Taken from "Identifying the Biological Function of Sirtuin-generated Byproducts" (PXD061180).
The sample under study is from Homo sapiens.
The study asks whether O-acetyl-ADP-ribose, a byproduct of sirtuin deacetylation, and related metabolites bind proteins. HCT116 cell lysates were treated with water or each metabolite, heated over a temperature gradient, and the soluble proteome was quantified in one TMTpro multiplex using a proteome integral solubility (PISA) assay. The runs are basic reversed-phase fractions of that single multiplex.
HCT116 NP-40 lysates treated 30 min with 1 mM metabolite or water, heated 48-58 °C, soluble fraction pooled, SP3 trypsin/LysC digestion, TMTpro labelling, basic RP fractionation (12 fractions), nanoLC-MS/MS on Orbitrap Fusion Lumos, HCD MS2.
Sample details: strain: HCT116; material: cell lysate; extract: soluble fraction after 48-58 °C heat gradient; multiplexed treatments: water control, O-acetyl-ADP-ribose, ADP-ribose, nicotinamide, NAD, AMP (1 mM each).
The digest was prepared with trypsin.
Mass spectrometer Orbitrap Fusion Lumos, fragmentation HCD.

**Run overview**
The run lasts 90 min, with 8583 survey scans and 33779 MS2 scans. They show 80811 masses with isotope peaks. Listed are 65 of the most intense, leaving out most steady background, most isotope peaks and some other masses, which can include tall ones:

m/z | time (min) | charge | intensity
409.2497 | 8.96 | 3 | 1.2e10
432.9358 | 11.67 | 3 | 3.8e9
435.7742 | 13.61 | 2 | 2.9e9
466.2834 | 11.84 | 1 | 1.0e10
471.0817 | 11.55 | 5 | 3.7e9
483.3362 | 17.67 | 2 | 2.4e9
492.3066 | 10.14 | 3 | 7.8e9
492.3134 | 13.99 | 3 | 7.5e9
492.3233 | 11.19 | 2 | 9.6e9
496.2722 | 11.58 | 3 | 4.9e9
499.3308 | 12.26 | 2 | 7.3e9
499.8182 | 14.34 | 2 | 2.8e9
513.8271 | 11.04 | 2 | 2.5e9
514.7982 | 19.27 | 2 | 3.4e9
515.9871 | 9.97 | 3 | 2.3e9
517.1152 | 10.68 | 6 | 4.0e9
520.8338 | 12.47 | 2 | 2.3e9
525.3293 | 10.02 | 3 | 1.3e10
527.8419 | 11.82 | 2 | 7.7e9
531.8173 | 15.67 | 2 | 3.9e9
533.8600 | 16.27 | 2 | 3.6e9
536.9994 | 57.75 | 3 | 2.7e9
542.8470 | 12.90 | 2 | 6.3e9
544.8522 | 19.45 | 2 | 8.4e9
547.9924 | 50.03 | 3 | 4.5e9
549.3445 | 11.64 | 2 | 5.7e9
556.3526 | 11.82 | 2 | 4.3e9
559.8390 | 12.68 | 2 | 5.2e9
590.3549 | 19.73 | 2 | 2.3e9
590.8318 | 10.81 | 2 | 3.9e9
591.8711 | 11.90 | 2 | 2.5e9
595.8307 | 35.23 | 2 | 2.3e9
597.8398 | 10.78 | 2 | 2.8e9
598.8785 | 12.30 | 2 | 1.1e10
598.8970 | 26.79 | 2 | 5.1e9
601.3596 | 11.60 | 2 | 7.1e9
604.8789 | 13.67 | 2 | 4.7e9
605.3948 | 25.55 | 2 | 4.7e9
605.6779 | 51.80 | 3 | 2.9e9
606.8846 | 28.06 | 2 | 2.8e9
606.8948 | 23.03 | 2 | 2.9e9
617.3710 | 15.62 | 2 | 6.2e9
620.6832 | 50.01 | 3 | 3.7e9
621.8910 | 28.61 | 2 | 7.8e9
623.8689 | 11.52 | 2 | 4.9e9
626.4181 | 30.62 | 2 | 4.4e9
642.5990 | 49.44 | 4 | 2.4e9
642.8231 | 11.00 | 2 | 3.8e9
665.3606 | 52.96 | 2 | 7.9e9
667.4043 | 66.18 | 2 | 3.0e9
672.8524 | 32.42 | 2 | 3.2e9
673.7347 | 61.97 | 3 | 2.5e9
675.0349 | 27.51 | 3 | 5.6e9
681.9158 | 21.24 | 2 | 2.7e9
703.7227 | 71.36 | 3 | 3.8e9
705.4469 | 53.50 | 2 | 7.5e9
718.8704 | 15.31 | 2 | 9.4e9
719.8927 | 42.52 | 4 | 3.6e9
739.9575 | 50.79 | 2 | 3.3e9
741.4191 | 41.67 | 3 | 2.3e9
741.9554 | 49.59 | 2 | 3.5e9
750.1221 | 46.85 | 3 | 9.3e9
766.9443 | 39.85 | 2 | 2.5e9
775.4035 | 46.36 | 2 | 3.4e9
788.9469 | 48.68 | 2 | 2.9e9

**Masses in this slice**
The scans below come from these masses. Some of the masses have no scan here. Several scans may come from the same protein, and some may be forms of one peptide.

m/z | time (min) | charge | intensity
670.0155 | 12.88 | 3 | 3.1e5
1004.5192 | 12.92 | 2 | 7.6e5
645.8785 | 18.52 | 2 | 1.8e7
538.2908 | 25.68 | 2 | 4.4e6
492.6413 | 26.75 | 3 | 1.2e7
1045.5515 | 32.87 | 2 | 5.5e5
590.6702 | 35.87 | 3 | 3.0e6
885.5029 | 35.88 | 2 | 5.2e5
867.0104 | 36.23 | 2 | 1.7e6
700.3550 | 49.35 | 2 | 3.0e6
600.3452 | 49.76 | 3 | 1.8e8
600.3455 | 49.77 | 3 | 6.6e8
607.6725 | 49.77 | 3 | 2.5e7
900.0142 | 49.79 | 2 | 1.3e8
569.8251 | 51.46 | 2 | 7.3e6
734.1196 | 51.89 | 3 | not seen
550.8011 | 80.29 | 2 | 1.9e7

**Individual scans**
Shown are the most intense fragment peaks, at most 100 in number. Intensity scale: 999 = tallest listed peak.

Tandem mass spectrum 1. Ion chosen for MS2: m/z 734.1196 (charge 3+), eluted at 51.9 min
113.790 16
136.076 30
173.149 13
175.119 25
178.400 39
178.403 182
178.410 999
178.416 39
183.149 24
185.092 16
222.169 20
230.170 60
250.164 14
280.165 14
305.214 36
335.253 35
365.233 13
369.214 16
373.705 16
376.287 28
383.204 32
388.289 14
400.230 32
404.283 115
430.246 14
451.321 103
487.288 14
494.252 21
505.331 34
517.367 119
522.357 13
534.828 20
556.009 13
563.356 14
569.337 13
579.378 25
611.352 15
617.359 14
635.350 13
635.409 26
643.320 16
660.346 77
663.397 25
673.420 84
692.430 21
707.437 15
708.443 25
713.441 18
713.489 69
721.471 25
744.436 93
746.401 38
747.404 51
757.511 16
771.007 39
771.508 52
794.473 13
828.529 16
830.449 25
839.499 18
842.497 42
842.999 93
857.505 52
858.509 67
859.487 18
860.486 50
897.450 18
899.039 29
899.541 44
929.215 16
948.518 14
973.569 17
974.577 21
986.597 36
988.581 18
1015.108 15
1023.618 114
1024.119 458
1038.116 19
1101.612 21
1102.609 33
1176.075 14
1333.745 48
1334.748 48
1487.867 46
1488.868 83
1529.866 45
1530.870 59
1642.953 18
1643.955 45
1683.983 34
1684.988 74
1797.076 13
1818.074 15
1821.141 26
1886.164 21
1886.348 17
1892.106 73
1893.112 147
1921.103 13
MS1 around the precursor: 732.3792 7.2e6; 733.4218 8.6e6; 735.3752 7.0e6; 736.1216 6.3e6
Best match: (tmtpro)-VLPVPQK(tmtpro)AVPYPQR, 99%
Protein: Beta-casein (CSN2, P02666, Bos taurus), a common contaminant
What each peak is: 175.119: y1 +R, 400.230: y3 +PQ, 660.346: y5 +PY, 830.449: y7 +AV, 1487.867: y10 +PQK(tmtpro), 744.436: y10(2+), 1683.983: y12 +PV, 842.497: y12(2+), 1797.076: y13 +L, 899.039: y13(2+), 404.283: b1 +(tmtpro)-V, 517.367: b2 +L, 713.489: b4 +PV, 721.471: b8(2+), 771.007: b9(2+) +V, 383.204: y3-NH3, 643.320: y5-NH3, 376.287: a1, 136.076: imm. Y, 305.214: whole tag, 771.508: b9(2+) iso1, 899.541: y13(2+) iso1, 1488.868: y10 iso1

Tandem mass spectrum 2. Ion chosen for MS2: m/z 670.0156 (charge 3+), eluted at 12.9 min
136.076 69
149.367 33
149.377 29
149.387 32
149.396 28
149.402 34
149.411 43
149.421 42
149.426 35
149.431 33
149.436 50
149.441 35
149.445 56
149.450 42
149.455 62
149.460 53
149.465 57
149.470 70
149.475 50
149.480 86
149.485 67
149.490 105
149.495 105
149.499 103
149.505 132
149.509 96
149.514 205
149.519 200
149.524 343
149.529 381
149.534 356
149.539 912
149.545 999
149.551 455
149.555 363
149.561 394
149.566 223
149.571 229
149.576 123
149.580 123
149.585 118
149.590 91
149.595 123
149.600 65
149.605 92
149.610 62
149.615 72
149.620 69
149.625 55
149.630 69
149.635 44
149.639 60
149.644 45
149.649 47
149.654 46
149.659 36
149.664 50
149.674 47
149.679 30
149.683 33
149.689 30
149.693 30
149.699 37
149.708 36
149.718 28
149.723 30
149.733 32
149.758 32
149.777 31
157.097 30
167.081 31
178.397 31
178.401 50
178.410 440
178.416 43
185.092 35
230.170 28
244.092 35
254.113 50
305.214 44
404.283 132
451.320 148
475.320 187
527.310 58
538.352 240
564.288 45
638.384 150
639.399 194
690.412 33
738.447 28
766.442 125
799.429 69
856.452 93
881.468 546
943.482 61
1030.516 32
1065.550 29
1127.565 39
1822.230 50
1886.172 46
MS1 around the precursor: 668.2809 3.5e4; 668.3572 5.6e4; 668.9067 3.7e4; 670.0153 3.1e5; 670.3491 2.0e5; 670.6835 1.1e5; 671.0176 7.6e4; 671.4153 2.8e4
Best match: (tmtpro)-VAYQDPSSGC(cam)TSK(tmtpro), 99%
Protein: Ras and Rab interactor 1 (RIN1, Q13671)
What each peak is: 451.320: y1 +K(tmtpro), 538.352: y2 +S, 639.399: y3 +T, 799.429: y4 +C(cam), 856.452: y5 +G, 943.482: y6 +S, 1030.516: y7 +S, 1127.565: y8 +P, 564.288: y8(2+), 404.283: b1 +(tmtpro)-V, 475.320: b2 +A, 638.384: b3 +Y, 766.442: b4 +Q, 881.468: b5 +D, 1065.550: b7 +PS, 738.447: a4, 136.076: imm. Y, 305.214: whole tag

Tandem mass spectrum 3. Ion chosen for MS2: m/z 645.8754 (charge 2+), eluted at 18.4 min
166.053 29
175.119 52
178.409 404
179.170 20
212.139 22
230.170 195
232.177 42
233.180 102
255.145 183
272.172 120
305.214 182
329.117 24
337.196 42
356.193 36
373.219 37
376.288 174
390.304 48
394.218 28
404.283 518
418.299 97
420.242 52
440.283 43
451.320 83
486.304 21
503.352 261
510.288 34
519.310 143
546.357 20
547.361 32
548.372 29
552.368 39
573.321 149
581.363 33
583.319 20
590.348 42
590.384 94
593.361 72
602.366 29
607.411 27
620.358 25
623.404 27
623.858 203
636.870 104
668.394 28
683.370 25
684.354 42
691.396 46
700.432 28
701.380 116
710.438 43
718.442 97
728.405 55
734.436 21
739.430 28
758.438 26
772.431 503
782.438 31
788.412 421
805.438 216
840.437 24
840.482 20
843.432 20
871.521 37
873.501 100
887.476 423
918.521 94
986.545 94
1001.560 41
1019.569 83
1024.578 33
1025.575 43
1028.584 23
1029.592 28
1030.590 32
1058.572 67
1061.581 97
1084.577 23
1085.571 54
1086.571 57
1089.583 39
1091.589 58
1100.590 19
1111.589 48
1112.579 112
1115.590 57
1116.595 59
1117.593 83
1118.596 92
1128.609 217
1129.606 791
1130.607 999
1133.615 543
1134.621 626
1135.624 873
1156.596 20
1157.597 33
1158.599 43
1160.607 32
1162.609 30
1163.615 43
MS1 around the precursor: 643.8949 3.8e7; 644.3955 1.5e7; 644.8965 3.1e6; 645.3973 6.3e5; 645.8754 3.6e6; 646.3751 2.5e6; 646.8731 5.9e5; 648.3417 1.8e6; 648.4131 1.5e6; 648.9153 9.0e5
Best match: (tmtpro)-VDATNLTPR, 90%
Protein: Beta-hexosaminidase subunit beta (HEXB, P07686)
What each peak is: 175.119: y1 +R, 272.172: y2 +P, 373.219: y3 +T, 486.304: y4 +L, 772.431: y7 +ATN, 404.283: b1 +(tmtpro)-V, 519.310: b2 +D, 590.348: b3 +A, 691.396: b4 +T, 805.438: b5 +N, 918.521: b6 +L, 1019.569: b7 +T, 255.145: y2-NH3, 356.193: y3-NH3, 583.319: y5-NH3, 788.412: b5-NH3, 1001.560: b7-H2O, 376.288: a1, 636.870: precursor-H2O(2+), 305.214: whole tag

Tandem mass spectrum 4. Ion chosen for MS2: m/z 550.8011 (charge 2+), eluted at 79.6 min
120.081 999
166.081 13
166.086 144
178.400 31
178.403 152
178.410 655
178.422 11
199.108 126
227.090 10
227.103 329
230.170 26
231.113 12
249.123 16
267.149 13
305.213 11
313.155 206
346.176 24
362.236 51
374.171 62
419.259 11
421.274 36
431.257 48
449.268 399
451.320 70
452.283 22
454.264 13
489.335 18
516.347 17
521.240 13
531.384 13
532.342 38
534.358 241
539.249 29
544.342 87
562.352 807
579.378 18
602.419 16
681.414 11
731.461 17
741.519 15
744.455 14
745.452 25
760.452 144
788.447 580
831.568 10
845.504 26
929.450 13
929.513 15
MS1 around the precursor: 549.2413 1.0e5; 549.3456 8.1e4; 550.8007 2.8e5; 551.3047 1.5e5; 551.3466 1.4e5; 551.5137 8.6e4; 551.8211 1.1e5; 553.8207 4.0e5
Best match: (tmtpro)-GSIPEFF, 95%
Protein: L-aminoadipate-semialdehyde dehydrogenase-phosphopantetheinyl transferase (AASDHPPT, Q9NRN7)
What each peak is: 166.086: y1 +F, 313.155: y2 +F, 539.249: y4 +PE, 362.236: b1 +(tmtpro)-G, 449.268: b2 +S, 562.352: b3 +I, 788.447: b5 +PE, 521.240: y4-H2O, 431.257: b2-H2O, 544.342: b3-H2O, 421.274: a2, 534.358: a3, 760.452: a5, 199.108: PE-CO internal, 227.103: PE internal, 374.171: PEF internal, 120.081: imm. F, 305.213: whole tag

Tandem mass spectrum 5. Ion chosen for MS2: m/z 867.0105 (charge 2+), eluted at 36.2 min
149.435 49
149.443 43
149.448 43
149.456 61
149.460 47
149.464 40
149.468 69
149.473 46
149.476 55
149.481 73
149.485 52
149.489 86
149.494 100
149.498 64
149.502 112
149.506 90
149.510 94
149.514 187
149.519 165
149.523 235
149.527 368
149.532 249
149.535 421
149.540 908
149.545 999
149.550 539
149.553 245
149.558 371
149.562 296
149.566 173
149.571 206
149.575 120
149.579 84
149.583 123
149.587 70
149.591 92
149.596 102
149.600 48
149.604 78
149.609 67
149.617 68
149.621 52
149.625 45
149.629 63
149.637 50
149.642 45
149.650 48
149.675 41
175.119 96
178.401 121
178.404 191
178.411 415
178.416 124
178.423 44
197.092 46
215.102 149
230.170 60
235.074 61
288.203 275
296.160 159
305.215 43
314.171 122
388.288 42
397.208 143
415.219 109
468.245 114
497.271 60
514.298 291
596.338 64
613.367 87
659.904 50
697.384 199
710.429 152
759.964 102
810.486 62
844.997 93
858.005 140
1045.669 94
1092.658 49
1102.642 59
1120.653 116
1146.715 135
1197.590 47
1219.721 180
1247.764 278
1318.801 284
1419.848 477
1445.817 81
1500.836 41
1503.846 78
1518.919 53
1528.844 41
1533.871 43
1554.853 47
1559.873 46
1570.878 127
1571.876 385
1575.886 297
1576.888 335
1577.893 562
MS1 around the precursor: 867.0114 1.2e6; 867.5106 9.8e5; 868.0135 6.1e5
Best match: (ac)-ATVTATTK(tmtpro)VPEIR, 99%
Protein: RuvB-like 2 (RUVBL2, Q9Y230)
What each peak is: 175.119: y1 +R, 288.203: y2 +I, 514.298: y4 +PE, 613.367: y5 +V, 1045.669: y6 +K(tmtpro), 1146.715: y7 +T, 1247.764: y8 +T, 1318.801: y9 +A, 659.904: y9(2+), 1419.848: y10 +T, 710.429: y10(2+), 1518.919: y11 +V, 759.964: y11(2+), 810.486: y12(2+) +T, 215.102: b2 +(ac)-AT, 314.171: b3 +V, 415.219: b4 +T, 1120.653: b8, 1219.721: b9 +V, 1445.817: b11 +PE, 497.271: y4-NH3, 596.338: y5-NH3, 197.092: b2-H2O, 296.160: b3-H2O, 397.208: b4-H2O, 468.245: b5-H2O, 1102.642: b8-H2O, 1092.658: a8, 858.005: precursor-H2O(2+), 305.215: whole tag

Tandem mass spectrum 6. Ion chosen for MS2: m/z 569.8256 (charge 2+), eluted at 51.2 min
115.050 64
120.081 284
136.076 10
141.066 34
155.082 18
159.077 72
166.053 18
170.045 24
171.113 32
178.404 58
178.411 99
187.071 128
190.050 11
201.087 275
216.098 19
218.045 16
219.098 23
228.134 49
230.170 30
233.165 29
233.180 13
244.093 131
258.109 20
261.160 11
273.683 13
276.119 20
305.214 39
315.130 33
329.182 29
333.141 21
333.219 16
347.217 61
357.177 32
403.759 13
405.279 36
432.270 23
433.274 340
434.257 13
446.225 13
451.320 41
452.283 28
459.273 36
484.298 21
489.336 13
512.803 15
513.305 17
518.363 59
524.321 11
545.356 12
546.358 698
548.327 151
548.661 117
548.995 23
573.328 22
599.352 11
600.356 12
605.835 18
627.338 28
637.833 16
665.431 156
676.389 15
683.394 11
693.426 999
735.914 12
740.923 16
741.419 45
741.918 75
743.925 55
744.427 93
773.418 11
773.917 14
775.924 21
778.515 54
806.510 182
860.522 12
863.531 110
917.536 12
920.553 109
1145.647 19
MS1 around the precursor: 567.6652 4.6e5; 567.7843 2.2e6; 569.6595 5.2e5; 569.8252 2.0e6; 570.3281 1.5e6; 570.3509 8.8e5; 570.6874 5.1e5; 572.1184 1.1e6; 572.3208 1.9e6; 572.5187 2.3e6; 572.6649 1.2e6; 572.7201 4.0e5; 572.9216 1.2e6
Best match: (tmtpro)-QLFIGGEA, 99%
Protein: Beta-hexosaminidase subunit beta (HEXB, P07686)
What each peak is: 219.098: y2 +EA, 276.119: y3 +G, 333.141: y4 +G, 446.225: y5 +I, 433.274: b1 +(tmtpro)-Q, 546.358: b2 +L, 693.426: b3 +F, 806.510: b4 +I, 863.531: b5 +G, 920.553: b6 +G, 201.087: y2-H2O, 258.109: y3-H2O, 315.130: y4-H2O, 405.279: a1, 518.363: a2, 665.431: a3, 778.515: a4, 115.050: GG internal, 159.077: GE-CO internal, 171.113: IG internal, 187.071: GE internal, 228.134: IGG internal, 233.165: LF-CO internal, 244.093: GGE internal, 261.160: LF internal, 357.177: IGGE internal, 120.081: imm. F, 305.214: whole tag

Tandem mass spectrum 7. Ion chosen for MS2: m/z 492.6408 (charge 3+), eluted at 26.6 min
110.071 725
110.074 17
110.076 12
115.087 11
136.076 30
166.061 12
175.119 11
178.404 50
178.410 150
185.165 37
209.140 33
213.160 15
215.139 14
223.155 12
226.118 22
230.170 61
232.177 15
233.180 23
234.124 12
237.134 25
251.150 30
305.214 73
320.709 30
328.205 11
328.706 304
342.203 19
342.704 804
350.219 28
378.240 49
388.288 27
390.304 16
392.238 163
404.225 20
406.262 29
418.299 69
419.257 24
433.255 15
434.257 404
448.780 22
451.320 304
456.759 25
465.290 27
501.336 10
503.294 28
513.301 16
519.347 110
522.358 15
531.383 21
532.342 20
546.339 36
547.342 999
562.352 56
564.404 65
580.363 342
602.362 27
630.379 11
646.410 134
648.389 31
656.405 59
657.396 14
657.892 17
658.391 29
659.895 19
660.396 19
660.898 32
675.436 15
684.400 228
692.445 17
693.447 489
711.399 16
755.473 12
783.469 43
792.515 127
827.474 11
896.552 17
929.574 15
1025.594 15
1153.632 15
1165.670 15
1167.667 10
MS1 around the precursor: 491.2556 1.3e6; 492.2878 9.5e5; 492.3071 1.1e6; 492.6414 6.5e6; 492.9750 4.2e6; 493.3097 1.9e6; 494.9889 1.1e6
Best match: (tmtpro)-LEHVLEK(tmtpro), 95%
Protein: Ras and Rab interactor 1 (RIN1, Q13671)
What each peak is: 451.320: y1 +K(tmtpro), 580.363: y2 +E, 693.447: y3 +L, 792.515: y4 +V, 929.574: y5 +H, 465.290: y5(2+), 418.299: b1 +(tmtpro)-L, 547.342: b2 +E, 684.400: b3 +H, 342.704: b3(2+), 783.469: b4 +V, 392.238: b4(2+), 896.552: b5 +L, 448.780: b5(2+), 1025.594: b6 +E, 513.301: b6(2+), 562.352: y2-H2O, 675.436: y3-H2O, 390.304: a1, 519.347: a2, 656.405: a3, 755.473: a4, 185.165: VL-CO internal, 209.140: HV-CO internal, 213.160: VL internal, 237.134: HV internal, 342.203: VLE internal, 350.219: HVL internal, 110.071: imm. H, 305.214: whole tag

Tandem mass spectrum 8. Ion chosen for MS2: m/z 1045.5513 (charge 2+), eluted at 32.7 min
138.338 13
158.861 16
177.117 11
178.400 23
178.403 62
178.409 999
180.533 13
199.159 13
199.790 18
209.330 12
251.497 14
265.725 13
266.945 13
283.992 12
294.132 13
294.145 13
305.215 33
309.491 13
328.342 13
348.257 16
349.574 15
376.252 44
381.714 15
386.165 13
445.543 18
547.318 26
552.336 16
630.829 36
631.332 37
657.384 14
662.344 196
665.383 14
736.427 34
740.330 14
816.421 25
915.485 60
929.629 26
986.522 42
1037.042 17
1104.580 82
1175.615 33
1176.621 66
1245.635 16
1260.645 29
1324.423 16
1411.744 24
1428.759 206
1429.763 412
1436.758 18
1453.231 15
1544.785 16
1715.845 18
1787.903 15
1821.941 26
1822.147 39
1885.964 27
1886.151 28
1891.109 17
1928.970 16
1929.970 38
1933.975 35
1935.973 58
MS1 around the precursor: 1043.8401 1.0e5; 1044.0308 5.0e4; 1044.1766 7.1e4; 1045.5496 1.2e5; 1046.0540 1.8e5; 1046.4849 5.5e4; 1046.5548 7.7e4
Best match: (tmtpro)-AGNDPGVAPGGTGGGLLYGR, 90%
Protein: Krueppel-like factor 4 (KLF4, O43474)
What each peak is: 1104.580: y12, 1175.615: y13 +A, 1428.759: y16 +PGV, 376.252: b1 +(tmtpro)-A, 547.318: b3 +GN, 662.344: b4 +D, 816.421: b6 +PG, 915.485: b7 +V, 986.522: b8 +A, 1411.744: y16-NH3, 348.257: a1, 1037.042: precursor-NH3(2+), 305.215: whole tag

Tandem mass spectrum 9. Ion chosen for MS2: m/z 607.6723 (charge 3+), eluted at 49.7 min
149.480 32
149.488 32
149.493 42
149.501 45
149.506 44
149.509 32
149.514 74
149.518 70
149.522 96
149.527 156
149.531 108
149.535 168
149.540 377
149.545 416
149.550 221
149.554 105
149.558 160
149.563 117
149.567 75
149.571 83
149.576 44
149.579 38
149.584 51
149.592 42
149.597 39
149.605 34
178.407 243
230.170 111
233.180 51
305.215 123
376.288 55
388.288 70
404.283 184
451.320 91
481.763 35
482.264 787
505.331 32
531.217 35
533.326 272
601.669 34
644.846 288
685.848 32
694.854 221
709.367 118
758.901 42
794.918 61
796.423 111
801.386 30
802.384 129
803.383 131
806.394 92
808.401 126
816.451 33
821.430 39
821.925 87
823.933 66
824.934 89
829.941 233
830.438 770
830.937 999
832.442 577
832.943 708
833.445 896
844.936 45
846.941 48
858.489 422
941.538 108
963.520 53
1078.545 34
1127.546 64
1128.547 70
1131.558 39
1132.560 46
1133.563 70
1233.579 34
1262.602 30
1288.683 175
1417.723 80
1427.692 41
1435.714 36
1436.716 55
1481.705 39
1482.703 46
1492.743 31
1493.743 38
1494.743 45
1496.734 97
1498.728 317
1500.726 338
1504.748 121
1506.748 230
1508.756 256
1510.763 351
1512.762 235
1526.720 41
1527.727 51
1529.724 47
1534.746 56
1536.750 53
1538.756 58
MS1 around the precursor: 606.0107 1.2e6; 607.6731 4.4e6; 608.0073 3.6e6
Best match: unknown

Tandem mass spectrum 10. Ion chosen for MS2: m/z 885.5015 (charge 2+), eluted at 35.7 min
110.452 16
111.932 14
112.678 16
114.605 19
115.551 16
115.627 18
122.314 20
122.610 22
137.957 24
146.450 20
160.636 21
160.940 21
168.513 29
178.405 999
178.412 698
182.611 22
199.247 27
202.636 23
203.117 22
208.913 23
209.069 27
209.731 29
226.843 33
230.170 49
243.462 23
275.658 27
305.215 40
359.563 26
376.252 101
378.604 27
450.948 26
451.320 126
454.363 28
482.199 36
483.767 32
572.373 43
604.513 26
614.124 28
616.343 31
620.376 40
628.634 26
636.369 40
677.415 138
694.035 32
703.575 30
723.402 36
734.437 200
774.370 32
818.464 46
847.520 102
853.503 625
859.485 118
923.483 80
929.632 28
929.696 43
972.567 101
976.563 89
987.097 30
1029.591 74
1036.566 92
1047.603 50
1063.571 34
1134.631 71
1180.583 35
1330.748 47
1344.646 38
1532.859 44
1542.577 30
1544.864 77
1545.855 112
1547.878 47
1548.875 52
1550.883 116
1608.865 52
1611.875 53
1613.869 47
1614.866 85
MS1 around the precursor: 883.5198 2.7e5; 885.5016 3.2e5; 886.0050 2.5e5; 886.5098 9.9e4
Best match: (tmtpro)-AM(ox)LSAELGPEK(tmtpro), 99%
Protein: Ras and Rab interactor 1 (RIN1, Q13671)
What each peak is: 451.320: y1 +K(tmtpro), 677.415: y3 +PE, 734.437: y4 +G, 847.520: y5 +L, 976.563: y6 +E, 1047.603: y7 +A, 1134.631: y8 +S, 376.252: b1 +(tmtpro)-A, 636.369: b3 +M(ox)L, 723.402: b4 +S, 923.483: b6 +AE, 1036.566: b7 +L, 1029.591: y7-H2O, 1330.748: y10-CH4SO, 572.373: b3-CH4SO, 859.485: b6-CH4SO, 972.567: b7-CH4SO, 853.503: precursor-CH4SO(2+), 305.215: whole tag

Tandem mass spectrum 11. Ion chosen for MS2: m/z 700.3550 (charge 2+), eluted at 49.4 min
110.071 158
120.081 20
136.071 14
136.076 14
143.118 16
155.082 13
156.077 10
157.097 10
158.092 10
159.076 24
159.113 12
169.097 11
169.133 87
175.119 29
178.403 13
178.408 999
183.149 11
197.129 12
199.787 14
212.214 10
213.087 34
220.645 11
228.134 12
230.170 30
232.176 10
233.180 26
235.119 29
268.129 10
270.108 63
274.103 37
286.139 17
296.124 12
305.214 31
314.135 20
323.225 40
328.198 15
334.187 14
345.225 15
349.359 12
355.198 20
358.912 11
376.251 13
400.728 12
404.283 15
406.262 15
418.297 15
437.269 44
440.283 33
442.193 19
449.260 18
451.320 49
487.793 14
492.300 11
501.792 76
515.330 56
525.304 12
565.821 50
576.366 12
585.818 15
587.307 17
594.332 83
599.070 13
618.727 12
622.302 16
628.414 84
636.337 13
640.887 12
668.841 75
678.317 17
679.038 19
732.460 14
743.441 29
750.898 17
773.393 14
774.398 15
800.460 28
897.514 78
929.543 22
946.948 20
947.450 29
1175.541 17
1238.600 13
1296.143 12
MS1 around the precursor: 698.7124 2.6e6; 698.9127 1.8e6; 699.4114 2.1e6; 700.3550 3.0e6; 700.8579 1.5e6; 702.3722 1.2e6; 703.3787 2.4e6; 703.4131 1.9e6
Best match: none found

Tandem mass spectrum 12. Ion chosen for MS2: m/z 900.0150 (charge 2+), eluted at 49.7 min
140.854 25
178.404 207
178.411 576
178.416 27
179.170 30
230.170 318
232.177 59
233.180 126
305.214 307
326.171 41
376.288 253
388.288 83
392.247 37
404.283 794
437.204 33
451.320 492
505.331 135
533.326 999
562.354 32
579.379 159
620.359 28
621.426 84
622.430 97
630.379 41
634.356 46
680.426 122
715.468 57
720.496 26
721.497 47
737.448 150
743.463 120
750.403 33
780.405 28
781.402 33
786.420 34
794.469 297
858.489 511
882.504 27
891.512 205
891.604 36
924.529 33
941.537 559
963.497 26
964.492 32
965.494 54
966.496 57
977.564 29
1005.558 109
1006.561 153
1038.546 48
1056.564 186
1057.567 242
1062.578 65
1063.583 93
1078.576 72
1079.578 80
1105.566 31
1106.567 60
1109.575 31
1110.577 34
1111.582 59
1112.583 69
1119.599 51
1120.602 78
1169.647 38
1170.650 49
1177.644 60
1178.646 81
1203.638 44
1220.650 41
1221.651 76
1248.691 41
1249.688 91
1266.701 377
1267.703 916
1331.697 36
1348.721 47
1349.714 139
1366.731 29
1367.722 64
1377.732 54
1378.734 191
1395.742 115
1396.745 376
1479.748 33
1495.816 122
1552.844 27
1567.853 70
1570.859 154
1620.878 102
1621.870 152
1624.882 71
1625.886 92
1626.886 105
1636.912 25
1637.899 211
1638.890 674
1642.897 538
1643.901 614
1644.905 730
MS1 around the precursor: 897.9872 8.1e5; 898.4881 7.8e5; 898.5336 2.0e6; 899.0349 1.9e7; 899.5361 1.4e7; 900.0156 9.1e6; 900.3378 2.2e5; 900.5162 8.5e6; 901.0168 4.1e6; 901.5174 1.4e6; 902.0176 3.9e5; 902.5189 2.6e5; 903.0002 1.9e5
Best match: (tmtpro)-VEPLDFGGTQK(tmtpro), 99%
Protein: Beta-hexosaminidase subunit beta (HEXB, P07686)
What each peak is: 451.320: y1 +K(tmtpro), 579.379: y2 +Q, 680.426: y3 +T, 737.448: y4 +G, 794.469: y5 +G, 941.537: y6 +F, 1056.564: y7 +D, 1169.647: y8 +L, 1266.701: y9 +P, 1395.742: y10 +E, 404.283: b1 +(tmtpro)-V, 533.326: b2 +E, 630.379: b3 +P, 743.463: b4 +L, 858.489: b5 +D, 1005.558: b6 +F, 1062.578: b7 +G, 1119.599: b8 +G, 1220.650: b9 +T, 562.354: y2-NH3, 1038.546: y7-H2O, 1248.691: y9-H2O, 1377.732: y10-H2O, 376.288: a1, 505.331: a2, 715.468: a4, 977.564: a6, 326.171: PLD internal, 305.214: whole tag, 1057.567: y7 iso1, 1170.650: y8 iso1
Apparently also in the isolation window: (tmtpro)-SVEESAGLVGLK(tmtpro) (2+), giving 620.359: b3, 621.426: y3, 720.496: y4, 964.492: b7

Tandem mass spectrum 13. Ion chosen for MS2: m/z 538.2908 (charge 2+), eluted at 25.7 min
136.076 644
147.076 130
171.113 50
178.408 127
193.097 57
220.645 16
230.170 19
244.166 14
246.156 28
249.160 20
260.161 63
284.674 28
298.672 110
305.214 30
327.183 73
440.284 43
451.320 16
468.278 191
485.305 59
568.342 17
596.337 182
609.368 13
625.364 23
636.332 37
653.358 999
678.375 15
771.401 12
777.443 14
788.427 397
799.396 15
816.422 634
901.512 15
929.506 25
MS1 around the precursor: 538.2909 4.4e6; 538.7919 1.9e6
Best match: (tmtpro)-YQGYIGA, 98%
Protein: Proteasome subunit beta type-7 (PSMB7, Q99436)
What each peak is: 147.076: y2 +GA, 260.161: y3 +I, 468.278: b1 +(tmtpro)-Y, 596.337: b2 +Q, 653.358: b3 +G, 816.422: b4 +Y, 929.506: b5 +I, 636.332: b3-NH3, 799.396: b4-NH3, 440.284: a1, 568.342: a2, 625.364: a3, 788.427: a4, 901.512: a5, 171.113: IG internal, 136.076: imm. Y, 305.214: whole tag

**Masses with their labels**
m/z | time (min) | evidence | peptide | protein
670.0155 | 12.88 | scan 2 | (tmtpro)-VAYQDPSSGC(cam)TSK(tmtpro) | RIN1
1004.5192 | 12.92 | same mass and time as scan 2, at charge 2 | (tmtpro)-VAYQDPSSGC(cam)TSK(tmtpro) | RIN1
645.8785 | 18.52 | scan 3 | (tmtpro)-VDATNLTPR | HEXB
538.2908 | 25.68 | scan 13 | (tmtpro)-YQGYIGA | PSMB7
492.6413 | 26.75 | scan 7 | (tmtpro)-LEHVLEK(tmtpro) | RIN1
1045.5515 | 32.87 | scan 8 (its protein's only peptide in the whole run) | (tmtpro)-AGNDPGVAPGGTGGGLLYGR | KLF4 (rests on one peptide)
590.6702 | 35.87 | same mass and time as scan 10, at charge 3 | (tmtpro)-AM(ox)LSAELGPEK(tmtpro) | RIN1
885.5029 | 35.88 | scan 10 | (tmtpro)-AM(ox)LSAELGPEK(tmtpro) | RIN1
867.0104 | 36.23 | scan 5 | (ac)-ATVTATTK(tmtpro)VPEIR | RUVBL2
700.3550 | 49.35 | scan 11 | not assigned | -
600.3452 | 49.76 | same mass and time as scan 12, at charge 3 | (tmtpro)-VEPLDFGGTQK(tmtpro) | HEXB
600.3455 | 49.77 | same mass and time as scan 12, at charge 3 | (tmtpro)-VEPLDFGGTQK(tmtpro) | HEXB
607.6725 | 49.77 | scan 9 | not assigned | -
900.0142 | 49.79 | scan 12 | (tmtpro)-VEPLDFGGTQK(tmtpro) | HEXB
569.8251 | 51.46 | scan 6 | (tmtpro)-QLFIGGEA | HEXB
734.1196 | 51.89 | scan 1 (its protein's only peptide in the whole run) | (tmtpro)-VLPVPQK(tmtpro)AVPYPQR | CSN2 of Bos taurus, a contaminant (rests on one peptide)
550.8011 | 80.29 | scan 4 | (tmtpro)-GSIPEFF | AASDHPPT

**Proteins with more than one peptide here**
- Scans 2, 7 and 10: 3 peptides of Ras and Rab interactor 1 (RIN1, Q13671). These scans cover residues 411-421, 428-434 and 630-642 of its 783 residues.
- Scans 3, 6 and 12: 3 peptides of Beta-hexosaminidase subunit beta (HEXB, P07686). These scans cover residues 466-476, 479-486 and 493-501 of its 556 residues.